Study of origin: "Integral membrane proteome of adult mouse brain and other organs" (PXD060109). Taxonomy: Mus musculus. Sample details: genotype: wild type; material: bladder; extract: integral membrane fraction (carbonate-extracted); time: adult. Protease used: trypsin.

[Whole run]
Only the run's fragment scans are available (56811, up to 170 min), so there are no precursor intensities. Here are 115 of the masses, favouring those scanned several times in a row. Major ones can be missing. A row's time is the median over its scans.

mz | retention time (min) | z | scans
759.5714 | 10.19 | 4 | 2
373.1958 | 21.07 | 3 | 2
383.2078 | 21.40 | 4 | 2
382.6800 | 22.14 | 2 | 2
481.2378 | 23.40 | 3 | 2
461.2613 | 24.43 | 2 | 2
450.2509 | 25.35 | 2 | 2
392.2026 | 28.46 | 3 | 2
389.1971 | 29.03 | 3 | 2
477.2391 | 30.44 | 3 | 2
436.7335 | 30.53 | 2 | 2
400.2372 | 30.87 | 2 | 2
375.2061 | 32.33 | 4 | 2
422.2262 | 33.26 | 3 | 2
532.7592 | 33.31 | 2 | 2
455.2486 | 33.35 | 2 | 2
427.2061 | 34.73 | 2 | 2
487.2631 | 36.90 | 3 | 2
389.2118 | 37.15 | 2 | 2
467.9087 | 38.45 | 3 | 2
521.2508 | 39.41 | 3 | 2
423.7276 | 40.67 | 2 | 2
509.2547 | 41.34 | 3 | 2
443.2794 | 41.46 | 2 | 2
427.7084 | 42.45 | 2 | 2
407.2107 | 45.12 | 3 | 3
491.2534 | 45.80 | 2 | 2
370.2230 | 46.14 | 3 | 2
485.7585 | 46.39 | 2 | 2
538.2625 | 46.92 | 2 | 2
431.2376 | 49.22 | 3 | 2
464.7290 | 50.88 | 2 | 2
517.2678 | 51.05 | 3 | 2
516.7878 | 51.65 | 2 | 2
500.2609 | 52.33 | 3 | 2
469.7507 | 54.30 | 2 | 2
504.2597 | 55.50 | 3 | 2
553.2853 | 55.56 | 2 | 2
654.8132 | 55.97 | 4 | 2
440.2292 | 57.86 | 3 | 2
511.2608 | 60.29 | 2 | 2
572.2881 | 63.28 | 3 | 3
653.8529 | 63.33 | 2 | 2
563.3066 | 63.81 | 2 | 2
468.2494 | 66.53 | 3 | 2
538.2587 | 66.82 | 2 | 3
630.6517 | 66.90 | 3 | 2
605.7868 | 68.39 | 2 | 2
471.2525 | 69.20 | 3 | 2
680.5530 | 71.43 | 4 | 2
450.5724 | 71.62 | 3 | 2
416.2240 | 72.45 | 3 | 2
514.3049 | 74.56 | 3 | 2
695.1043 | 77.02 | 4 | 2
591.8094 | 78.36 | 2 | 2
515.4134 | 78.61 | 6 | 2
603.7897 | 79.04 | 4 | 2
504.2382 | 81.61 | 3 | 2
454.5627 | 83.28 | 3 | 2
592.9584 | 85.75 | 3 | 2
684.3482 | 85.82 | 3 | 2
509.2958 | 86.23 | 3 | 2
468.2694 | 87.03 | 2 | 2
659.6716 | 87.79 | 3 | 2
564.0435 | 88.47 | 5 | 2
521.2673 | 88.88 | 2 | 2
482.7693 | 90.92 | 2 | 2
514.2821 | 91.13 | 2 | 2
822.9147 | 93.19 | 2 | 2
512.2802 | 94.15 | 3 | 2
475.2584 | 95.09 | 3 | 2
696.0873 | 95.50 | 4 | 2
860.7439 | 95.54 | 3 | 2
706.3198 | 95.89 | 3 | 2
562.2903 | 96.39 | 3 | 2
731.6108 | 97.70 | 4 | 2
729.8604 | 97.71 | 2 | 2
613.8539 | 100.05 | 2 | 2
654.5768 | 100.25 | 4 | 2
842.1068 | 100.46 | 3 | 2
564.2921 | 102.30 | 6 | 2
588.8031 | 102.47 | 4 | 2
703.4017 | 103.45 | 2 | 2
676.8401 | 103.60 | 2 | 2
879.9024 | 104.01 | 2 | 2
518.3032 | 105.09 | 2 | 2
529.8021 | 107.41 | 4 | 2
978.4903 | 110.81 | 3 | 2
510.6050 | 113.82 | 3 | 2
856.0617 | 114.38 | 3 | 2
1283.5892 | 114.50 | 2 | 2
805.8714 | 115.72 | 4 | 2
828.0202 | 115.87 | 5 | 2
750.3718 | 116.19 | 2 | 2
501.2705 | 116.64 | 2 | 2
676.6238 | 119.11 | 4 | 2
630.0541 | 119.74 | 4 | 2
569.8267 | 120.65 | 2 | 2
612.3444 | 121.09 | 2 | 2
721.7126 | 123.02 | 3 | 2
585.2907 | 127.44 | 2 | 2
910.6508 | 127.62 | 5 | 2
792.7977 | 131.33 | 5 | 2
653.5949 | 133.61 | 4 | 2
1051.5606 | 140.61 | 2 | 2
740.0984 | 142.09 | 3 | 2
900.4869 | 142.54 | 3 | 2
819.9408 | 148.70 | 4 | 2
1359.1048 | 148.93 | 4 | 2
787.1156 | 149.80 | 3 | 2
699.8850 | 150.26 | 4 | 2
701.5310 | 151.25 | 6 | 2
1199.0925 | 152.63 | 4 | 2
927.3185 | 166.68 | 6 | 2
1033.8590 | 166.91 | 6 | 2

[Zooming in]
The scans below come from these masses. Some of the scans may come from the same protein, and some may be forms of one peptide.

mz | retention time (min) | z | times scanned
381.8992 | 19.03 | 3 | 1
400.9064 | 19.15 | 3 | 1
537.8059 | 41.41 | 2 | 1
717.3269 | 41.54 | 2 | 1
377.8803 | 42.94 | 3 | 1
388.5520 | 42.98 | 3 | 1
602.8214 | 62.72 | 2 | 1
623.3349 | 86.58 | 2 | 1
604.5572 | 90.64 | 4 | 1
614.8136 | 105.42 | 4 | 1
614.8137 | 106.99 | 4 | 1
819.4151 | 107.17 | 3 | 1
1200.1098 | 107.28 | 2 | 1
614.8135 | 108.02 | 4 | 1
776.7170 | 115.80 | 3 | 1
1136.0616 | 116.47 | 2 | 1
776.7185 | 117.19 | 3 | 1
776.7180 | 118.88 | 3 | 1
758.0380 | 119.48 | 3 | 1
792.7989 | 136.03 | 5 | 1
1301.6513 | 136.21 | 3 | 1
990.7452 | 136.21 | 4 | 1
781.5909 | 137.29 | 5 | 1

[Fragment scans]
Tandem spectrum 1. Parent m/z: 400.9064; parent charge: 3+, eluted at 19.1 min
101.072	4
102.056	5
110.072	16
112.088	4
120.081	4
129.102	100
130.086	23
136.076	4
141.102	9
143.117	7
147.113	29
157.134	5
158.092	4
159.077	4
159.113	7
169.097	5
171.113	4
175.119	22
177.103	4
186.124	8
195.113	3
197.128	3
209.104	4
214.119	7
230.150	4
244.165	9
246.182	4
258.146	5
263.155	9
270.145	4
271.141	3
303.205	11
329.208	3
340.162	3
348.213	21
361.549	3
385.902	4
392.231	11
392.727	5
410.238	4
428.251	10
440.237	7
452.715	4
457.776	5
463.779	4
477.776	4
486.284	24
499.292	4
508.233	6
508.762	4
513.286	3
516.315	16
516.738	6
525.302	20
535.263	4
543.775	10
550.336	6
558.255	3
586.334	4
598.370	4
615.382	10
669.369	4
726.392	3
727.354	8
Suggested sequence: TKGNK(+57.02)VNVGVK (confidence 0.70) or none of these (confidence 0.30)
Source protein: Calponin-1 (Cnn1, Q08091), if the peptide is right
Annotated peaks: 129.102 = y1-H2O | 130.086 = y1-NH3 | 147.113 = y1 | 230.150 = b2 | 246.182 = y2 | 270.145 = b3-NH3 | 271.141 = int. NVG | 303.205 = y3 | 457.776 = y8++ | 477.776 = y9-NH3++ | 486.284 = y9++ | 499.292 = y5-NH3 | 516.315 = y5 | 550.336 = y10++ | 586.334 = b5 | 615.382 = y6

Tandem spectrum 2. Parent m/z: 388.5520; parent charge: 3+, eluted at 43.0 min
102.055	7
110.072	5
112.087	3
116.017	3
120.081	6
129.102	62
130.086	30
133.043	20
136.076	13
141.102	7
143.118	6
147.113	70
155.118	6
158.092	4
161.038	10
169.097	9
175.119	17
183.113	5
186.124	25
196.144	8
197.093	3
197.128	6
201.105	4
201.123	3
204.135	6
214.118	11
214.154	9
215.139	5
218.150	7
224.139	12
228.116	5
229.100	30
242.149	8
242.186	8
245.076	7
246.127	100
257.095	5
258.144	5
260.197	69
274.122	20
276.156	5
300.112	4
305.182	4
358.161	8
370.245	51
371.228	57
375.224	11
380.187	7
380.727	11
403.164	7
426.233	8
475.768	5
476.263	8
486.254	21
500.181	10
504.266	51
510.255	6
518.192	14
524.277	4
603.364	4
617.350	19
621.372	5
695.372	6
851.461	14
Suggested sequence: VNVGVK(+57.02)YAEK (confidence 0.75) or none of these (confidence 0.25)
Source protein: Calponin-1 (Cnn1, Q08091), if the peptide is right
Annotated peaks: 102.055 = immonium E | 129.102 = y1-H2O | 130.086 = y1-NH3 | 136.076 = immonium Y | 147.113 = y1 | 186.124 = a2 | 197.093 = b2-NH3 | 214.118 = b2 | 258.144 = y2-H2O | 276.156 = y2 | 426.233 = y7++ | 475.768 = y8++ | 510.255 = y4 | 524.277 = y9-NH3++ | 695.372 = y5 | 851.461 = y7

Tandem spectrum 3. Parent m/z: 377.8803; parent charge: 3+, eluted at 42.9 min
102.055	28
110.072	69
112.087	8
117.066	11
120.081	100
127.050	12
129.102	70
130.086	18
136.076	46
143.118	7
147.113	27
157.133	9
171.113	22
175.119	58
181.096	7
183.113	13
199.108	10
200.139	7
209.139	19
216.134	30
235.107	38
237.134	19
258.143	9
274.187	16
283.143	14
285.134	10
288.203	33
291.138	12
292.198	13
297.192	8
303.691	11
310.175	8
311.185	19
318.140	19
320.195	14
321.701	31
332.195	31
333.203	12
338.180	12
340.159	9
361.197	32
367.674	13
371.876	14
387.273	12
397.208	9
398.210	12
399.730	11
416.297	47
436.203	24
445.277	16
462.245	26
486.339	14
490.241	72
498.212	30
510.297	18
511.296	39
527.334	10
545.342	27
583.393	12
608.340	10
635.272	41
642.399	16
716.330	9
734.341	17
Suggested sequence: (+57.02)-RFEPEKLR (confidence 0.60) or RFE(+57.02)PEKLR (confidence 0.05) or none of these (confidence 0.35)
Same sequence; the site is what is uncertain.
Source protein: Calponin-1 (Cnn1, Q08091), if the peptide is right
Annotated peaks under the best match: 102.055 = immonium E | 112.087 = immonium R-NH3 | 120.081 = immonium F | 175.119 = y1 | 200.139 = y3-NH3++ | 288.203 = y2 | 321.701 = y5++ | 333.203 = a2 | 361.197 = b2 | 371.876 = precursor-H2O+++ | 416.297 = y3 | 462.245 = a3 | 490.241 = b3 | 527.334 = y4-H2O | 545.342 = y4 | 642.399 = y5 | 716.330 = b5

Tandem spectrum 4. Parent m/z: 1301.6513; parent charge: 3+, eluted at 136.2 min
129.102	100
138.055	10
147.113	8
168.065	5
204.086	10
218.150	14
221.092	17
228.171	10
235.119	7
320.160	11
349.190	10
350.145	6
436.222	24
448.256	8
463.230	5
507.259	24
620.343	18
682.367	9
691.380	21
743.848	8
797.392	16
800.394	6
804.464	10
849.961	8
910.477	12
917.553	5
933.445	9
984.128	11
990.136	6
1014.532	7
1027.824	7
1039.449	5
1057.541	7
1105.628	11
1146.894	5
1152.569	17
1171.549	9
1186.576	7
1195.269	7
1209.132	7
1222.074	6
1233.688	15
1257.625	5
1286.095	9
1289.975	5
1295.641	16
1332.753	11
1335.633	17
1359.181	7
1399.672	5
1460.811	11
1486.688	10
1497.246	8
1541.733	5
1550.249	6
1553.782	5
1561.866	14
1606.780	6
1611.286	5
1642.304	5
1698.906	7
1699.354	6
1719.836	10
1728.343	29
Suggested sequence: YGVKPHDIFEANDLFENTNHTQVQSTLLALASMAK (confidence 0.99)
Source protein: Calponin-1 (Cnn1, Q08091)
Annotated peaks: 129.102 = y1-H2O | 147.113 = y1 | 218.150 = y2 | 221.092 = b2 | 228.171 = int. VK | 235.119 = int. PH | 320.160 = b3 | 349.190 = y3 | 350.145 = int. PHD | 436.222 = y4 | 448.256 = b4 | 463.230 = int. PHDI | 507.259 = y5 | 620.343 = y6 | 682.367 = b6 | 691.380 = y7 | 743.848 = b13++ | 797.392 = b7 | 800.394 = b14++ | 804.464 = y8 | 849.961 = y16++ | 910.477 = b8 | 917.553 = y9 | 1014.532 = y19++ | 1057.541 = b9 | 1105.628 = y11 | 1171.549 = b20++ | 1186.576 = b10 | 1195.269 = y32+++ | 1209.132 = y22++ | 1222.074 = b21++ | 1233.688 = y12 | 1257.625 = b11 | 1286.095 = b22++ | 1295.641 = precursor-H2O+++ | 1332.753 = y13 | 1335.633 = b23++ | 1359.181 = y25++ | 1399.672 = b24++ | 1460.811 = y14 | 1486.688 = b13 | 1497.246 = y27++ | 1541.733 = b27-NH3++ | 1550.249 = b27++ | 1553.782 = y28++ | 1561.866 = y15 | 1606.780 = b28++ | 1611.286 = y29++ | 1642.304 = b29++ | 1698.906 = y16 | 1719.836 = y31-NH3++ | 1728.343 = y31++

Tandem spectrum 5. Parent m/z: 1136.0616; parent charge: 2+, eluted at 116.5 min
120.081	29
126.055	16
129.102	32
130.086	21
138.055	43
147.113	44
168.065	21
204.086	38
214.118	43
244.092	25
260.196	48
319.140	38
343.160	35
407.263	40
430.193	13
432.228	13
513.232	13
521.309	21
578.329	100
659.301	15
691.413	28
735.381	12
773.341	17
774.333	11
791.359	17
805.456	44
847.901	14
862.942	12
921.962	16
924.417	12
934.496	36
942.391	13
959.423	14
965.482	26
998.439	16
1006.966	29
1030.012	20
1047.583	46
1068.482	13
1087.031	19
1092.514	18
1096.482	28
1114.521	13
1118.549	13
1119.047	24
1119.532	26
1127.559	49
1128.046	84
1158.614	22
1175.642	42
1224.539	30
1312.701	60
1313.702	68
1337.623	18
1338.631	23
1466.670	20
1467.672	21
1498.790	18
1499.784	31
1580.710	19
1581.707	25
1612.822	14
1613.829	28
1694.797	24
Suggested sequence: VNESTQNWHQLENIGNFIK (confidence 0.99)
Source protein: Calponin-1 (Cnn1, Q08091)
Annotated peaks: 120.081 = immonium F | 129.102 = y1-H2O | 130.086 = y1-NH3 | 147.113 = y1 | 214.118 = b2 | 244.092 = int. NE | 260.196 = y2 | 319.140 = int. GNF | 343.160 = b3 | 407.263 = y3 | 430.193 = b4 | 513.232 = b5-H2O | 521.309 = y4 | 578.329 = y5 | 659.301 = b6 | 691.413 = y6 | 773.341 = b7 | 805.456 = y7 | 924.417 = b16-NH3++ | 934.496 = y8 | 942.391 = b8-NH3 | 959.423 = b8 | 1047.583 = y9 | 1068.482 = a9 | 1096.482 = b9 | 1158.614 = y10-NH3 | 1175.642 = y10 | 1224.539 = b10 | 1312.701 = y11 | 1313.702 = y11 isotope | 1337.623 = b11 | 1338.631 = b11 isotope | 1466.670 = b12 | 1467.672 = b12 isotope | 1498.790 = y12 | 1499.784 = y12 isotope | 1580.710 = b13 | 1581.707 = b13 isotope | 1612.822 = y13

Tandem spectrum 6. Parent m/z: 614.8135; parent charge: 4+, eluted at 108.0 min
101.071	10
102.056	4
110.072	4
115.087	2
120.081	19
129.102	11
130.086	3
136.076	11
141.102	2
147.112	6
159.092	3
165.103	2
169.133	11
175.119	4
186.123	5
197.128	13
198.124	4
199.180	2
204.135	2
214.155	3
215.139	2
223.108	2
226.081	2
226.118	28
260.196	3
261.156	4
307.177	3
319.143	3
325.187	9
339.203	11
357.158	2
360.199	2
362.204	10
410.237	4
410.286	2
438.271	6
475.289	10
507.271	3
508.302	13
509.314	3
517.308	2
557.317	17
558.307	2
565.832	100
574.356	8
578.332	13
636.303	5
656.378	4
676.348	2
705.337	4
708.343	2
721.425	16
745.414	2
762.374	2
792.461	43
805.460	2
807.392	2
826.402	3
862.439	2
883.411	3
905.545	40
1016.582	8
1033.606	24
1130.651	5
Suggested sequence: (+57.02)-KVNESTQNWHQLENIGNFIK (confidence 0.15) or KVNESTQNWH(+57.02)QLENIGNFIK (confidence 0.10) or K(+57.02)VNESTQNWHQLENIGNFIK (confidence 0.10) or none of these (confidence 0.65)
Same sequence; the site is what is uncertain.
Source protein: Calponin-1 (Cnn1, Q08091), if the peptide is right
Annotated peaks under the best match: 101.071 = immonium Q | 102.056 = immonium E | 110.072 = immonium H | 120.081 = immonium F | 129.102 = y1-H2O | 130.086 = y1-NH3 | 147.112 = y1 | 159.092 = immonium W | 186.123 = b1 | 204.135 = y3++ | 260.196 = y2 | 261.156 = y4++ | 578.332 = y5 | 705.337 = b11++ | 805.460 = y7 | 826.402 = b13++ | 862.439 = y14-NH3++ | 883.411 = b14++

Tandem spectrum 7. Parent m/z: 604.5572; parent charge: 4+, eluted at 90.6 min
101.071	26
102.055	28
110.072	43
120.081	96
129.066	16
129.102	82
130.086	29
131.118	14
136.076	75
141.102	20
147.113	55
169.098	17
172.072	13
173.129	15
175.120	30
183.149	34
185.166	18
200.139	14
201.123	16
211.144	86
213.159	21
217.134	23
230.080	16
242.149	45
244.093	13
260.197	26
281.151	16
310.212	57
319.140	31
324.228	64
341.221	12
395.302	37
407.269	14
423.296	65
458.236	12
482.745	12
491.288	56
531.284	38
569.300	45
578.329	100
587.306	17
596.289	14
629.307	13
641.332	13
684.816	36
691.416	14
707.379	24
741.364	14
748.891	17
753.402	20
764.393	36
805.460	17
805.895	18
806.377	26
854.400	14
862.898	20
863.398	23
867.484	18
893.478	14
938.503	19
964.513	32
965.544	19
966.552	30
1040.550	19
Suggested sequence: KVNESTQNW(+15.99)HQLENIGNFIK (confidence 0.30) or KVNESTQNWH(+15.99)QLENIGNFIK (confidence 0.05) or none of these (confidence 0.65)
Same sequence; the site is what is uncertain.
Source protein: Calponin-1 (Cnn1, Q08091), if the peptide is right
Annotated peaks under the best match: 101.071 = immonium Q | 102.055 = immonium E | 110.072 = immonium H | 120.081 = immonium F | 129.102 = y1-H2O | 130.086 = y1-NH3 | 147.113 = y1 | 211.144 = b2-NH3 | 260.197 = y2 | 281.151 = y5-NH3++ | 319.140 = int. GNF | 407.269 = y3 | 578.329 = y5 | 641.332 = b6-H2O | 684.816 = b11++ | 691.416 = y6 | 741.364 = b12++ | 748.891 = y12-H2O++ | 805.460 = y7 | 805.895 = b13++ | 854.400 = b14-NH3++ | 862.898 = b14++ | 863.398 = b14++ isotope

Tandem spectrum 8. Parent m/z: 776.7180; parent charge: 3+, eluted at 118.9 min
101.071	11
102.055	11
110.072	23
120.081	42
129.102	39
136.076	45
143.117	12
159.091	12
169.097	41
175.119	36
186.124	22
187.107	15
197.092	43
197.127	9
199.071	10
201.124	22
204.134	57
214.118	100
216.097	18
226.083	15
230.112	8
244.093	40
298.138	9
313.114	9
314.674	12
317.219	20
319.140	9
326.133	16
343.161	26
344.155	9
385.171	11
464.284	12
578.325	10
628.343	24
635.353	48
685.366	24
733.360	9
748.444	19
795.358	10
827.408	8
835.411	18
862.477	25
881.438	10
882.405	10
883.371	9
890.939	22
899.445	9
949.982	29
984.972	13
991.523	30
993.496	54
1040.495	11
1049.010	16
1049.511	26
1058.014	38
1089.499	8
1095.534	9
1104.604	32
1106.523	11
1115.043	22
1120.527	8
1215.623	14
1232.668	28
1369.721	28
Suggested sequence: no confident match

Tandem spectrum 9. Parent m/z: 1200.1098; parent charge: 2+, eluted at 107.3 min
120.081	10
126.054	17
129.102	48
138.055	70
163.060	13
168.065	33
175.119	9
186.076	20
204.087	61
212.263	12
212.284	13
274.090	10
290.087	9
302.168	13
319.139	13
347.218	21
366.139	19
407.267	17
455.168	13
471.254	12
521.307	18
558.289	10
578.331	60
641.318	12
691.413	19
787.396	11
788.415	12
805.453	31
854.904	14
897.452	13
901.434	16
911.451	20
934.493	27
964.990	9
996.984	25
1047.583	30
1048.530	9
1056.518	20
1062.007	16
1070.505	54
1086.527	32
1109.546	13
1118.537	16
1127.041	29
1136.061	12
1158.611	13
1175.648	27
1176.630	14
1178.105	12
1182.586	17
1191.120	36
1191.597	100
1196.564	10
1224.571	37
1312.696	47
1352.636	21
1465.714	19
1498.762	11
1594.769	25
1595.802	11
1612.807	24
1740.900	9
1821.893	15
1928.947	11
Against scan 5, the neutral mass is about 128.10 Da heavier. The peaks in common include that scan's y6, y7, y8, y9, y10, y11, y12 and y13. Shifted by that mass: scan 5's b3 to 471.254 (b4 here), b4 to 558.289 (b5 here), b6 to 787.396 (b7 here), b7 to 901.434 (b8 here), b9 to 1224.571 (b10 here).
Suggested sequence: KVNESTQNWHQLENIGNFIK (confidence 0.99)
Source protein: Calponin-1 (Cnn1, Q08091)
Annotated peaks: 120.081 = immonium F | 129.102 = y1-H2O | 319.139 = int. GNF | 407.267 = y3 | 471.254 = b4 | 521.307 = y4 | 558.289 = b5 | 578.331 = y5 | 641.318 = b6-H2O | 691.413 = y6 | 787.396 = b7 | 788.415 = y7-NH3 | 805.453 = y7 | 854.904 = b14++ | 901.434 = b8 | 911.451 = b15++ | 934.493 = y8 | 964.990 = y16++ | 996.984 = b17++ | 1047.583 = y9 | 1062.007 = b18-NH3++ | 1070.505 = b18++ | 1086.527 = y18++ | 1118.537 = b19-NH3++ | 1127.041 = b19++ | 1136.061 = y19++ | 1158.611 = y10-NH3 | 1175.648 = y10 | 1191.120 = precursor-H2O++ | 1191.597 = precursor-NH3++ | 1224.571 = b10 | 1312.696 = y11 | 1352.636 = b11 | 1465.714 = b12 | 1498.762 = y12 | 1594.769 = b13 | 1595.802 = y13-NH3 | 1612.807 = y13 | 1740.900 = y14 | 1821.893 = b15 | 1928.947 = y16

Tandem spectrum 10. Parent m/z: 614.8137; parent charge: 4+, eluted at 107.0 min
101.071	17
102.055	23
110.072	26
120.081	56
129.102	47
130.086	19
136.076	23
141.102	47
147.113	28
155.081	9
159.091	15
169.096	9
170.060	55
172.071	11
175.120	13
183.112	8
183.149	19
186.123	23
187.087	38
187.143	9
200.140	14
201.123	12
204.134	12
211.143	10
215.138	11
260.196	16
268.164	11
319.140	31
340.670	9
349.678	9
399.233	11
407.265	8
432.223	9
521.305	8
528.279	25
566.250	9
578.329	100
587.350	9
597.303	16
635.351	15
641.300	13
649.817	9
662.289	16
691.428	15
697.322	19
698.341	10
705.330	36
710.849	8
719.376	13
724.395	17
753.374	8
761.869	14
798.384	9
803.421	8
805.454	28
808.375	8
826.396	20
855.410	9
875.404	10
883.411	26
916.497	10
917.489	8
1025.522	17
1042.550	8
Relative to scan 9, the neutral mass is about 57.02 Da heavier. Shared peaks include scan 9's y3, y4, y5 and y7. Moved by the same mass, divided by the ion's charge: scan 9's b4 to 528.279, b14++ to 883.411.
Suggested sequence: (+57.02)-KVNESTQNWHQLENIGNFIK (confidence 0.65) or K(+57.02)VNESTQNWHQLENIGNFIK (confidence 0.25)
Same sequence; the site is what is uncertain.
Source protein: Calponin-1 (Cnn1, Q08091)
Annotated peaks under the best match: 101.071 = immonium Q | 102.055 = immonium E | 110.072 = immonium H | 120.081 = immonium F | 129.102 = y1-H2O | 130.086 = y1-NH3 | 147.113 = y1 | 159.091 = immonium W | 172.071 = int. GN | 186.123 = b1 | 204.134 = y3++ | 260.196 = y2 | 268.164 = b2-NH3 | 319.140 = int. GNF | 349.678 = b6-H2O++ | 399.233 = b3 | 407.265 = y3 | 432.223 = int. IGNF | 521.305 = y4 | 528.279 = b4 | 578.329 = y5 | 597.303 = b5-H2O | 641.300 = b10++ | 698.341 = b6-H2O | 705.330 = b11++ | 761.869 = b12++ | 805.454 = y7 | 826.396 = b13++ | 883.411 = b14++

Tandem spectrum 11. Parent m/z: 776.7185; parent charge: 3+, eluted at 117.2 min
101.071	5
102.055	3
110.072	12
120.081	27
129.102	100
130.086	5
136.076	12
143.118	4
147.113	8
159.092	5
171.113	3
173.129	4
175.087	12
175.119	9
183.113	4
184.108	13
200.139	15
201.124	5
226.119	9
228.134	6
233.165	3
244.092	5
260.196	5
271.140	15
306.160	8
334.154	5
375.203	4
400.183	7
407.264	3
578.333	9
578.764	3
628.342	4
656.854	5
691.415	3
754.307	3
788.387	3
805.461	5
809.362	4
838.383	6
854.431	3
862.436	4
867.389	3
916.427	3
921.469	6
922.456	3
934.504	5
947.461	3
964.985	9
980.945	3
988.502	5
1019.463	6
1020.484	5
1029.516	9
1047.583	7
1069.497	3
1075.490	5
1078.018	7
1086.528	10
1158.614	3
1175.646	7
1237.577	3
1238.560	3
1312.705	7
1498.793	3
Relative to scan 5, the neutral mass is about 57.03 Da heavier. The peaks in common include that scan's y5, y6, y7, y8, y9, y10, y11 and y12. Moved by the same mass: that scan's b2 to 271.140, b3 to 400.183.
Suggested sequence: (+57.02)-VNESTQNWHQLENIGNFIK (confidence 0.85) or none of these (confidence 0.15)
Source protein: Calponin-1 (Cnn1, Q08091)
Annotated peaks: 101.071 = immonium Q | 102.055 = immonium E | 110.072 = immonium H | 120.081 = immonium F | 129.102 = a1 | 130.086 = y1-NH3 | 143.118 = int. IG-CO | 147.113 = y1 | 159.092 = immonium W | 171.113 = int. IG | 200.139 = int. NI-CO | 228.134 = int. NI | 244.092 = int. NE | 260.196 = y2 | 271.140 = b2 | 375.203 = int. NFI | 400.183 = b3 | 407.264 = y3 | 578.333 = y5 | 656.854 = y11++ | 691.415 = y6 | 805.461 = y7 | 862.436 = y14-NH3++ | 867.389 = b14-NH3++ | 921.469 = y15++ | 934.504 = y8 | 964.985 = y16++ | 1029.516 = y17++ | 1047.583 = y9 | 1078.018 = y18-NH3++ | 1086.528 = y18++ | 1158.614 = y10-NH3 | 1175.646 = y10 | 1312.705 = y11 | 1498.793 = y12

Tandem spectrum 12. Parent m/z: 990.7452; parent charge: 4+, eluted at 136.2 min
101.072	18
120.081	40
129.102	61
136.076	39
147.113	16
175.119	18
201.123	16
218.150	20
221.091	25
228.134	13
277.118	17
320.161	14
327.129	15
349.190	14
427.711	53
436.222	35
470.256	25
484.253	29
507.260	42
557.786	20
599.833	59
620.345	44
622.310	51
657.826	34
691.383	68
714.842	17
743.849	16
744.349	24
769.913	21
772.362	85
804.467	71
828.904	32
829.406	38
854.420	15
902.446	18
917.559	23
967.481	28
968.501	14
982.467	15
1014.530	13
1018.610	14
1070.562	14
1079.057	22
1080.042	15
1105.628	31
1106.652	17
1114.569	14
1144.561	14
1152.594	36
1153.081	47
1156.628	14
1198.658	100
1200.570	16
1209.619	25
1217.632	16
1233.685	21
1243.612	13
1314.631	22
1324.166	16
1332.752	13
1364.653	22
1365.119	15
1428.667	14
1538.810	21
Suggested sequence: YGVKPH(+57.02)DIFEANDLFENTNHTQVQSTLLALASMAK (confidence 0.40) or YGVK(+57.02)PHDIFEANDLFENTNHTQVQSTLLALASMAK (confidence 0.15) or YGVKPHD(+57.02)IFEANDLFENTNHTQVQSTLLALASMAK (confidence 0.15) or none of these (confidence 0.30)
Same sequence; the site is what is uncertain.
Source protein: Calponin-1 (Cnn1, Q08091), if the peptide is right
Annotated peaks under the best match: 101.072 = immonium Q | 120.081 = immonium F | 129.102 = y1-H2O | 136.076 = immonium Y | 147.113 = y1 | 201.123 = y2-NH3 | 218.150 = y2 | 221.091 = b2 | 228.134 = int. QV | 277.118 = int. FE | 320.161 = b3 | 349.190 = y3 | 427.711 = b7++ | 436.222 = y4 | 484.253 = b8++ | 507.260 = y5 | 557.786 = b9++ | 620.345 = y6 | 622.310 = b10++ | 657.826 = b11++ | 691.383 = y7 | 714.842 = b12++ | 772.362 = b13++ | 804.467 = y8 | 828.904 = b14++ | 829.406 = b14++ isotope | 854.420 = b7 | 902.446 = b15++ | 917.559 = y9 | 1014.530 = y19++ | 1018.610 = y10 | 1079.057 = y20++ | 1105.628 = y11 | 1114.569 = b9 | 1152.594 = y21++ | 1233.685 = y12 | 1243.612 = b10 | 1314.631 = b11 | 1332.752 = y13

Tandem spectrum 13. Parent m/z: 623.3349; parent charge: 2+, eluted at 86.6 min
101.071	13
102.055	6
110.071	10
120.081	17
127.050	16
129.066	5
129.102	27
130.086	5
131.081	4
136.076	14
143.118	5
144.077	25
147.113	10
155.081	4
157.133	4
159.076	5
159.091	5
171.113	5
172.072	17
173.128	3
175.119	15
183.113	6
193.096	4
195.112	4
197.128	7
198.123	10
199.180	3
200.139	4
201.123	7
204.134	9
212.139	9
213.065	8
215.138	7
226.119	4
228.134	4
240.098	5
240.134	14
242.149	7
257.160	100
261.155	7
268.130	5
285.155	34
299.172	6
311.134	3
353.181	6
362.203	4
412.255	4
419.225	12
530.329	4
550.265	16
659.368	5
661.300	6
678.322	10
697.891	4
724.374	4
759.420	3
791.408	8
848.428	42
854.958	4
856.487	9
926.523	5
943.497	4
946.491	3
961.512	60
Suggested sequence: (+57.02)-NIIGLQMGTNK (confidence 0.85) or none of these (confidence 0.15)
Source protein: Calponin-1 (Cnn1, Q08091)
Annotated peaks: 101.071 = immonium Q | 129.102 = y1-H2O | 130.086 = y1-NH3 | 131.081 = int. GT-CO | 143.118 = int. IG-CO | 144.077 = a1 | 147.113 = y1 | 159.076 = int. GT | 171.113 = int. IG | 172.072 = b1 | 242.149 = int. LQ | 257.160 = a2 | 261.155 = y2 | 268.130 = b2-NH3 | 285.155 = b2 | 299.172 = int. GLQ | 362.203 = y3 | 412.255 = int. IGLQ | 419.225 = y4 | 550.265 = y5 | 661.300 = y6-NH3 | 678.322 = y6 | 791.408 = y7 | 848.428 = y8 | 943.497 = y9-H2O | 961.512 = y9

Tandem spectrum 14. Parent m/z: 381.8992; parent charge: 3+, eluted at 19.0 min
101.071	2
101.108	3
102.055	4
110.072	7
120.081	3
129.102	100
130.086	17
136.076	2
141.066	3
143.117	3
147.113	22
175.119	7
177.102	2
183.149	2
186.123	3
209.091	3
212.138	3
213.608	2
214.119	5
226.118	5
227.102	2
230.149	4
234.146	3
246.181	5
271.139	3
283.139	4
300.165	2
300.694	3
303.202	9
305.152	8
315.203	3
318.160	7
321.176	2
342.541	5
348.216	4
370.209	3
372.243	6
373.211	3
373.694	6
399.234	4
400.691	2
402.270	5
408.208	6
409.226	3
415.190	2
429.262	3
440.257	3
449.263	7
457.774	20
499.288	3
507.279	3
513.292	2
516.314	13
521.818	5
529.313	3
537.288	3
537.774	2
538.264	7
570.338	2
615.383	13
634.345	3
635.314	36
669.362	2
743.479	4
Suggested sequence: TKGNKVNVGVK (confidence 0.99)
Source protein: Calponin-1 (Cnn1, Q08091)
Annotated peaks: 101.108 = immonium K | 129.102 = y1-H2O | 130.086 = y1-NH3 | 147.113 = y1 | 212.138 = b2-H2O | 230.149 = b2 | 246.181 = y2 | 271.139 = int. NVG | 300.165 = int. KGN | 303.202 = y3 | 348.216 = y10+++ | 370.209 = int. VNVG | 372.243 = y7++ | 399.234 = int. GNKV | 402.270 = y4 | 429.262 = y8++ | 449.263 = y9-NH3++ | 457.774 = y9++ | 499.288 = b10++ | 516.314 = y5 | 521.818 = y10++ | 529.313 = b5 | 615.383 = y6 | 743.479 = y7

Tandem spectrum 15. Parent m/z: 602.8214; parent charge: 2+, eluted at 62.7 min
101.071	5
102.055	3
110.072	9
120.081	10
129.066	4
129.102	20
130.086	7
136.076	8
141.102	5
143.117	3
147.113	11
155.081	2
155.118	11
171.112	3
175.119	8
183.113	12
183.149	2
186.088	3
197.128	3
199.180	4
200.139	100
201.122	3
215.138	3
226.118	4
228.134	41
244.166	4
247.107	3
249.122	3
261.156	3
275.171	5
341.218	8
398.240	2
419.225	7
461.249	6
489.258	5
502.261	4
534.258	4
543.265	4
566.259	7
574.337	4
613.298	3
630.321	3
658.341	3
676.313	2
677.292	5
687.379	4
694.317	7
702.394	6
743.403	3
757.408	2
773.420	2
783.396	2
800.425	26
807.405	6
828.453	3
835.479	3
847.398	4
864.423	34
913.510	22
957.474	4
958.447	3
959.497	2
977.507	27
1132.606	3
Against scan 13, the neutral mass is about 41.03 Da lighter. Shared peaks include scan 13's y1, y2 and y4. Shifted by that mass: scan 13's y8 to 807.405 (y7 here).
Suggested sequence: NIIGLQM(+15.99)GTNK (confidence 0.99)
Source protein: Calponin-1 (Cnn1, Q08091)
Annotated peaks: 101.071 = immonium Q | 129.102 = y1-H2O | 130.086 = y1-NH3 | 143.117 = int. IG-CO | 147.113 = y1 | 171.112 = int. IG | 200.139 = a2 | 228.134 = b2 | 261.156 = y2 | 341.218 = b3 | 398.240 = b4 | 419.225 = y4 | 489.258 = y9++ | 502.261 = y5-CH4SO | 566.259 = y5 | 630.321 = y6-CH4SO | 676.313 = y6-H2O | 677.292 = y6-NH3 | 694.317 = y6 | 743.403 = y7-CH4SO | 800.425 = y8-CH4SO | 807.405 = y7 | 847.398 = y8-NH3 | 864.423 = y8 | 913.510 = y9-CH4SO | 959.497 = y9-H2O | 977.507 = y9

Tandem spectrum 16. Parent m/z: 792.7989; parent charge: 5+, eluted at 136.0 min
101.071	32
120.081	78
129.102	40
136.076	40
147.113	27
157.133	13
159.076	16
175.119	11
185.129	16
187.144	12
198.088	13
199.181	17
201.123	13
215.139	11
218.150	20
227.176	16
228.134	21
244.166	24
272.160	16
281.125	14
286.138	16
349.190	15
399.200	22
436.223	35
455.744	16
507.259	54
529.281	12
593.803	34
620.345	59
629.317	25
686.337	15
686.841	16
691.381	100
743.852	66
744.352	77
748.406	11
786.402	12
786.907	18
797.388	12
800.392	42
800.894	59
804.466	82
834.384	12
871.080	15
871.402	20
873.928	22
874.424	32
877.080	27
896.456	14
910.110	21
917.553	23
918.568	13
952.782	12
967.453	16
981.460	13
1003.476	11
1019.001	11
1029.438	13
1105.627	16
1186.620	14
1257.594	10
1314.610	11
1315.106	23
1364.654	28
Relative to scan 4, this peptide measures about 57.03 Da heavier. Recurring here: that scan's y3, y4, y5, y6, y7, y8, y9 and y11. Moved by the same mass, divided by the ion's charge: scan 4's b22++ to 1314.610.
Suggested sequence: YGVKPHDIFEANDLFENTNH(+57.02)TQVQSTLLALASMAK (confidence 0.55) or YGVKPHDIFEANDLFE(+57.02)NTNHTQVQSTLLALASMAK (confidence 0.20) or none of these (confidence 0.25)
Same sequence; the site is what is uncertain.
Source protein: Calponin-1 (Cnn1, Q08091), if the peptide is right
Annotated peaks under the best match: 101.071 = immonium Q | 120.081 = immonium F | 129.102 = y1-H2O | 136.076 = immonium Y | 147.113 = y1 | 157.133 = int. LA-CO | 159.076 = int. AS | 185.129 = int. LA | 187.144 = int. TL-CO | 199.181 = int. LL-CO | 201.123 = y2-NH3 | 215.139 = int. TL | 218.150 = y2 | 227.176 = int. LL | 228.134 = int. QV | 272.160 = int. LAS | 349.190 = y3 | 399.200 = b7++ | 436.223 = y4 | 455.744 = b8++ | 507.259 = y5 | 529.281 = b9++ | 593.803 = b10++ | 620.345 = y6 | 629.317 = b11++ | 686.337 = b12++ | 686.841 = b12++ isotope | 691.381 = y7 | 743.852 = b13++ | 744.352 = b13++ isotope | 797.388 = b7 | 800.392 = b14++ | 800.894 = b14++ isotope | 804.466 = y8 | 873.928 = b15++ | 874.424 = b15++ isotope | 917.553 = y9 | 981.460 = b25+++ | 1105.627 = y11 | 1314.610 = b22++ | 1315.106 = b22++ isotope

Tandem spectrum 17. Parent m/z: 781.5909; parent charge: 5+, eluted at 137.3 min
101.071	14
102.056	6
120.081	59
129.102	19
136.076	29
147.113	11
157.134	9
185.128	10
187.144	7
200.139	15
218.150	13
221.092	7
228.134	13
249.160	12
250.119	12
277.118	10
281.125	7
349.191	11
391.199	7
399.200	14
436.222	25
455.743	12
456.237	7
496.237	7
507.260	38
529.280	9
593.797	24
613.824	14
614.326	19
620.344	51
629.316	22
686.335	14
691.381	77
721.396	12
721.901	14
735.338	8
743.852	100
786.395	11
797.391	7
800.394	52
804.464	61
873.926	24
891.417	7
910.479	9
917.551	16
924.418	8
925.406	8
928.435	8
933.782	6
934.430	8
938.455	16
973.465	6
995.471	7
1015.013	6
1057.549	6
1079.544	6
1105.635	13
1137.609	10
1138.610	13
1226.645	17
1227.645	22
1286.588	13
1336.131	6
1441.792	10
Compared with scan 4, this peptide measures about 0.99 Da heavier. The peaks in common include that scan's y3, y4, y5, y6, y7, y8, y9 and y11. Shifted by that mass, divided by the ion's charge: that scan's b22++ to 1286.588, b23++ to 1336.131.
Suggested sequence: YGVKPHDIFEANDLFENTN(+0.98)HTQVQSTLLALASMAK (confidence 0.65) or YGVKPHDIFEANDLFENTNHTQ(+0.98)VQSTLLALASMAK (confidence 0.20) or YGVKPHDIFEANDLFEN(+0.98)TNHTQVQSTLLALASMAK (confidence 0.05)
Same sequence; the site is what is uncertain.
Source protein: Calponin-1 (Cnn1, Q08091)
Annotated peaks under the best match: 101.071 = immonium Q | 102.056 = immonium E | 120.081 = immonium F | 129.102 = y1-H2O | 136.076 = immonium Y | 147.113 = y1 | 157.134 = int. LA-CO | 185.128 = int. LA | 200.139 = y2-H2O | 218.150 = y2 | 221.092 = b2 | 228.134 = int. QV | 277.118 = int. FE | 349.191 = y3 | 399.200 = b7++ | 436.222 = y4 | 455.743 = b8++ | 496.237 = b13+++ | 507.260 = y5 | 529.280 = b9++ | 593.797 = b10++ | 620.344 = y6 | 629.316 = b11++ | 686.335 = b12++ | 691.381 = y7 | 721.901 = y14-H2O++ | 735.338 = b13-NH3++ | 743.852 = b13++ | 797.391 = b7 | 800.394 = b14++ | 804.464 = y8 | 873.926 = b15++ | 910.479 = b8 | 917.551 = y9 | 938.455 = b16++ | 995.471 = b17++ | 1057.549 = b9 | 1079.544 = y20++ | 1105.635 = y11 | 1286.588 = b22++ | 1336.131 = b23++

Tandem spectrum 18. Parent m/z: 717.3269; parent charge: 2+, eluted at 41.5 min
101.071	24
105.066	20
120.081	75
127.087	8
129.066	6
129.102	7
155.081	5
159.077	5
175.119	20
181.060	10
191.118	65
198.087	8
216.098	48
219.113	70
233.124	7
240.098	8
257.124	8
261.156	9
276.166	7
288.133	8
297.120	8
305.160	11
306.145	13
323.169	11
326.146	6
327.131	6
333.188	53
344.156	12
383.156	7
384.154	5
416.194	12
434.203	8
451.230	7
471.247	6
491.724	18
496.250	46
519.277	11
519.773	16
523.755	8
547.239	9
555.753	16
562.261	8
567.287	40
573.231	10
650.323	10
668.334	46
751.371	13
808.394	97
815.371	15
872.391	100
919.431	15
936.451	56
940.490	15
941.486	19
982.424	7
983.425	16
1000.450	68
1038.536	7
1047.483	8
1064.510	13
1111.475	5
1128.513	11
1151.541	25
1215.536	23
Suggested sequence: FASQQGM(+15.99)TAYGTR (confidence 0.99)
Source protein: Calponin-1 (Cnn1, Q08091)
Annotated peaks: 101.071 = immonium Q | 120.081 = immonium F | 159.077 = int. AS | 175.119 = y1 | 191.118 = a2 | 198.087 = int. SQ-H2O | 216.098 = int. SQ | 219.113 = b2 | 257.124 = int. QQ | 276.166 = y2 | 288.133 = b3-H2O | 306.145 = b3 | 326.146 = int. SQQ-H2O | 333.188 = y3 | 344.156 = int. SQQ | 416.194 = b4-H2O | 434.203 = b4 | 491.724 = y9-H2O++ | 496.250 = y4 | 555.753 = y10-H2O++ | 562.261 = b5 | 567.287 = y5 | 650.323 = y6-H2O | 668.334 = y6 | 751.371 = y7-CH4SO | 808.394 = y8-CH4SO | 815.371 = y7 | 872.391 = y8 | 936.451 = y9-CH4SO | 983.425 = y9-NH3 | 1000.450 = y9 | 1064.510 = y10-CH4SO | 1111.475 = y10-NH3 | 1128.513 = y10 | 1151.541 = y11-CH4SO | 1215.536 = y11

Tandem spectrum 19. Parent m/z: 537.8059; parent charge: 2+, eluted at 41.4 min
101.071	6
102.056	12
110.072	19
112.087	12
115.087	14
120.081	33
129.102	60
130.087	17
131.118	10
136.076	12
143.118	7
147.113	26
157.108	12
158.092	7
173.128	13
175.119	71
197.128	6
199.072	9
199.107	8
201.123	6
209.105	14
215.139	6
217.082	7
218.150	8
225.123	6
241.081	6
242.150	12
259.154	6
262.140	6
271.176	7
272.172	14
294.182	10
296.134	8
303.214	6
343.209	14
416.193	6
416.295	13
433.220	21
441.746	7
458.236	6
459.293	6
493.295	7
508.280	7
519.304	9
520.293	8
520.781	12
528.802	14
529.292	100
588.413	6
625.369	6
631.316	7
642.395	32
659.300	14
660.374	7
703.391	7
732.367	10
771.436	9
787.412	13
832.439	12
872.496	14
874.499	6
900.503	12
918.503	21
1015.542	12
Suggested sequence: RFEPEKLR (confidence 0.99)
Source protein: Calponin-1 (Cnn1, Q08091)
Annotated peaks: 102.056 = immonium E | 112.087 = immonium R-NH3 | 120.081 = immonium F | 157.108 = y1-H2O | 158.092 = y1-NH3 | 175.119 = y1 | 271.176 = y2-NH3 | 416.193 = b3-NH3 | 416.295 = y3 | 433.220 = b3 | 441.746 = b7-H2O++ | 528.802 = precursor-H2O++ | 529.292 = precursor-NH3++ | 625.369 = y5-NH3 | 642.395 = y5 | 771.436 = y6 | 787.412 = b6 | 872.496 = a7 | 900.503 = b7 | 918.503 = y7

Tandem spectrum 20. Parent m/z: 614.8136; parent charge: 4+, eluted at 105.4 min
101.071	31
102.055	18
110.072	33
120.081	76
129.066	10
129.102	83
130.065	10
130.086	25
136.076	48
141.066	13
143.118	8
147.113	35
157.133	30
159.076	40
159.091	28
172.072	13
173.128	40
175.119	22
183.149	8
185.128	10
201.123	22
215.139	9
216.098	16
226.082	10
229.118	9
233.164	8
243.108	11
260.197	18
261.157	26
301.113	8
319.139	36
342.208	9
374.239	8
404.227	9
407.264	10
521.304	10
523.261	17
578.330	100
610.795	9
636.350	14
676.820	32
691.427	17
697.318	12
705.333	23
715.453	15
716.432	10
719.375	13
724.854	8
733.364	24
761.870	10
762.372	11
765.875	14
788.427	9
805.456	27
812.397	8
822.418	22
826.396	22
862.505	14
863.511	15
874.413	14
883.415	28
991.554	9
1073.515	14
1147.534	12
Suggested sequence: KVNESTQNWH(+57.02)QLENIGNFIK (confidence 0.35) or KVNESTQNWHQLE(+57.02)NIGNFIK (confidence 0.25) or KVNE(+57.02)STQNWHQLENIGNFIK (confidence 0.10) or none of these (confidence 0.30)
Same sequence; the site is what is uncertain.
Source protein: Calponin-1 (Cnn1, Q08091), if the peptide is right
Annotated peaks under the best match: 101.071 = immonium Q | 102.055 = immonium E | 110.072 = immonium H | 120.081 = immonium F | 129.102 = y1-H2O | 130.086 = y1-NH3 | 147.113 = y1 | 159.091 = immonium W | 260.197 = y2 | 261.157 = y4++ | 319.139 = int. GNF | 342.208 = b3 | 407.264 = y3 | 521.304 = y4 | 578.330 = y5 | 705.333 = b11++ | 761.870 = b12++ | 762.372 = b12++ isotope | 788.427 = y7-NH3 | 805.456 = y7 | 826.396 = b13++ | 874.413 = b14-H2O++ | 883.415 = b14++

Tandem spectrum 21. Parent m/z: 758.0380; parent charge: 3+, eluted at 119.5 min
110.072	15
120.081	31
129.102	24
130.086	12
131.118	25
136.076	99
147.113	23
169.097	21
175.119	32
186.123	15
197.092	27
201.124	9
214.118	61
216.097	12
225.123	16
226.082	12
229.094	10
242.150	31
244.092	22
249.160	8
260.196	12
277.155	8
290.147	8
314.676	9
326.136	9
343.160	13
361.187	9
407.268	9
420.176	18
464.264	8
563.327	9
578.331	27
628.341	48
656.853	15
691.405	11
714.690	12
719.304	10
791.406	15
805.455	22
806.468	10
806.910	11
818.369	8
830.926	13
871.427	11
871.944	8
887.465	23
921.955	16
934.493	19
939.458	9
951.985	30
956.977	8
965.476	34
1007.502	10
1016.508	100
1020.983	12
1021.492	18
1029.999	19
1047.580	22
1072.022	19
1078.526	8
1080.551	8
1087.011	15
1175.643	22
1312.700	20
Relative to scan 5, this peptide measures about 0.98 Da heavier. The peaks in common include scan 5's y3, y5, y6, y7, y8, y9, y10 and y11.
Suggested sequence: VNESTQ(+0.98)NWHQLENIGNFIK (confidence 0.80) or VNESTQN(+0.98)WHQLENIGNFIK (confidence 0.15)
Same sequence; the site is what is uncertain.
Source protein: Calponin-1 (Cnn1, Q08091)
Annotated peaks under the best match: 110.072 = immonium H | 120.081 = immonium F | 129.102 = y1-H2O | 130.086 = y1-NH3 | 147.113 = y1 | 186.123 = a2 | 197.092 = b2-NH3 | 214.118 = b2 | 216.097 = int. NE-CO | 226.082 = int. NE-H2O | 242.150 = int. QL | 244.092 = int. NE | 260.196 = y2 | 326.136 = b3-NH3 | 343.160 = b3 | 407.268 = y3 | 578.331 = y5 | 656.853 = y11++ | 691.405 = y6 | 805.455 = y7 | 806.910 = y13++ | 871.427 = y14++ | 921.955 = y15++ | 934.493 = y8 | 956.977 = y16-NH3++ | 965.476 = y16++ | 1020.983 = y17-H2O++ | 1021.492 = y17-NH3++ | 1029.999 = y17++ | 1047.580 = y9 | 1078.526 = y18-NH3++ | 1087.011 = y18++ | 1175.643 = y10 | 1312.700 = y11

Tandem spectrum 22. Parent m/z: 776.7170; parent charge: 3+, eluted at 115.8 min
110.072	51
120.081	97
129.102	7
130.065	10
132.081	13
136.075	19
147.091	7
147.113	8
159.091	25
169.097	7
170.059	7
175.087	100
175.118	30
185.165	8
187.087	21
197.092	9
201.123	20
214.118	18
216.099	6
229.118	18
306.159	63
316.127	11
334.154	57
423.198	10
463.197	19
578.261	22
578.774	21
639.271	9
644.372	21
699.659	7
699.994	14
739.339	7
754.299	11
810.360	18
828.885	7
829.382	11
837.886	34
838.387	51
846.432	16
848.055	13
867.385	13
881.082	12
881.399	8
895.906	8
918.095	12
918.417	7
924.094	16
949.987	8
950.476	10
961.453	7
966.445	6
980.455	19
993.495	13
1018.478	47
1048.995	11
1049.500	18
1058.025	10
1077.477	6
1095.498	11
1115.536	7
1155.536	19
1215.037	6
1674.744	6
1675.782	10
Suggested sequence: VNESTQNWH(+57.02)QLENIGNFIK (confidence 0.25) or VNESTQNWHQLE(+57.02)NIGNFIK (confidence 0.10) or none of these (confidence 0.65)
Same sequence; the site is what is uncertain.
Source protein: Calponin-1 (Cnn1, Q08091), if the peptide is right
Annotated peaks under the best match: 110.072 = immonium H | 120.081 = immonium F | 129.102 = y1-H2O | 147.113 = y1 | 159.091 = immonium W | 197.092 = b2-NH3 | 214.118 = b2 | 810.360 = b13-H2O++ | 867.385 = b14-NH3++ | 895.906 = b15-NH3++ | 949.987 = y15++ | 961.453 = b16++ | 993.495 = y16++ | 1048.995 = y17-H2O++ | 1049.500 = y17-NH3++ | 1058.025 = y17++

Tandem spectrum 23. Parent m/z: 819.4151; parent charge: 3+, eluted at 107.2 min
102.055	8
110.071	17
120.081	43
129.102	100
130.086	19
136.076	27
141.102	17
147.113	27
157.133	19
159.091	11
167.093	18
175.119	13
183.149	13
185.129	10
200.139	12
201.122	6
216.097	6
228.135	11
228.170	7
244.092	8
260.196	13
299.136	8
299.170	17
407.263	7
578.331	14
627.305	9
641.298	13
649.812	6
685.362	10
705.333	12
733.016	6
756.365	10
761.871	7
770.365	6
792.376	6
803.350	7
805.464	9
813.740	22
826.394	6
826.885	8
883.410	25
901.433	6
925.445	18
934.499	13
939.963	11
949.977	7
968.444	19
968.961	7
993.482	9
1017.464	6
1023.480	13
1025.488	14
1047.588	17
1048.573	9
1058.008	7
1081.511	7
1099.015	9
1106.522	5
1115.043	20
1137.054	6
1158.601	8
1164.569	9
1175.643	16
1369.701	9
Compared with scan 9, the neutral mass is about 57.02 Da heavier. The peaks in common include scan 9's b8, y3, y5, y7, y8, y9 and y10. Shifted by that mass, divided by the ion's charge: that scan's b14++ to 883.410, b15++ to 939.963, b17++ to 1025.488, b18++ to 1099.015, y11 to 1369.701.
Suggested sequence: KVNESTQNWH(+57.02)QLENIGNFIK (confidence 0.90)
Source protein: Calponin-1 (Cnn1, Q08091)
Annotated peaks: 102.055 = immonium E | 110.071 = immonium H | 120.081 = immonium F | 129.102 = y1-H2O | 130.086 = y1-NH3 | 147.113 = y1 | 159.091 = immonium W | 200.139 = int. NI-CO | 216.097 = int. NE-CO | 228.135 = int. NI | 228.170 = b2 | 244.092 = int. NE | 260.196 = y2 | 407.263 = y3 | 578.331 = y5 | 641.298 = b10++ | 685.362 = y11++ | 705.333 = b11++ | 761.871 = b12++ | 770.365 = b7-NH3 | 805.464 = y7 | 813.740 = precursor-NH3+++ | 826.394 = b13++ | 883.410 = b14++ | 901.433 = b8 | 934.499 = y8 | 939.963 = b15++ | 949.977 = y15++ | 993.482 = y16++ | 1025.488 = b17++ | 1047.588 = y9 | 1058.008 = y17++ | 1099.015 = b18++ | 1106.522 = y18-NH3++ | 1115.043 = y18++ | 1158.601 = y10-NH3 | 1164.569 = y19++ | 1175.643 = y10 | 1369.701 = y11

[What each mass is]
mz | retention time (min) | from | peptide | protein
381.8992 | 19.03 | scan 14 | TKGNKVNVGVK | Cnn1
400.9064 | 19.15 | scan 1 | TKGNK(+57.02)VNVGVK (uncertain) | Cnn1, if the peptide is right
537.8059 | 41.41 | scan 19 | RFEPEKLR | Cnn1
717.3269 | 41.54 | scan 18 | FASQQGM(+15.99)TAYGTR | Cnn1
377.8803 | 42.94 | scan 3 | (+57.02)-RFEPEKLR (uncertain) | Cnn1, if the peptide is right
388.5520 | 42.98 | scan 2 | VNVGVK(+57.02)YAEK (uncertain) | Cnn1, if the peptide is right
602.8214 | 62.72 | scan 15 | NIIGLQM(+15.99)GTNK | Cnn1
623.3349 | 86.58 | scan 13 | (+57.02)-NIIGLQMGTNK | Cnn1
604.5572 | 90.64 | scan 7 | KVNESTQNW(+15.99)HQLENIGNFIK (only a guess) | Cnn1, if the peptide is right
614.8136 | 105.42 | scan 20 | KVNESTQNWH(+57.02)QLENIGNFIK (only a guess) | Cnn1, if the peptide is right
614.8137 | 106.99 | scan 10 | (+57.02)-KVNESTQNWHQLENIGNFIK (site uncertain) | Cnn1
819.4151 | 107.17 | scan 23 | KVNESTQNWH(+57.02)QLENIGNFIK | Cnn1
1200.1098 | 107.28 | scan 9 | KVNESTQNWHQLENIGNFIK | Cnn1
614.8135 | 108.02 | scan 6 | (+57.02)-KVNESTQNWHQLENIGNFIK (only a guess) | Cnn1, if the peptide is right
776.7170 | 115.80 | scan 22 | VNESTQNWH(+57.02)QLENIGNFIK (only a guess) | Cnn1, if the peptide is right
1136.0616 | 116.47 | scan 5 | VNESTQNWHQLENIGNFIK | Cnn1
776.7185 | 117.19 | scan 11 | (+57.02)-VNESTQNWHQLENIGNFIK | Cnn1
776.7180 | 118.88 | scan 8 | unassigned | -
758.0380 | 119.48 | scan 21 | VNESTQ(+0.98)NWHQLENIGNFIK (site uncertain) | Cnn1
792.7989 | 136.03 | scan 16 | YGVKPHDIFEANDLFENTNH(+57.02)TQVQSTLLALASMAK (uncertain) | Cnn1, if the peptide is right
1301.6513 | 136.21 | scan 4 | YGVKPHDIFEANDLFENTNHTQVQSTLLALASMAK | Cnn1
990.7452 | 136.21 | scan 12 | YGVKPH(+57.02)DIFEANDLFENTNHTQVQSTLLALASMAK (only a guess) | Cnn1, if the peptide is right
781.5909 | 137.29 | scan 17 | YGVKPHDIFEANDLFENTN(+0.98)HTQVQSTLLALASMAK (site uncertain) | Cnn1

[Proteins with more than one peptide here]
- Scans 4, 5, 9, 10, 11, 13, 14, 15, 17, 18, 19, 21 and 23: 7 peptides of Calponin-1 (Cnn1, Q08091). These scans cover residues 74-93, 98-143, 151-158 and 162-185 of its 297 residues. Scans 1, 2, 3, 6, 7, 12, 16, 20 and 22 may belong here too.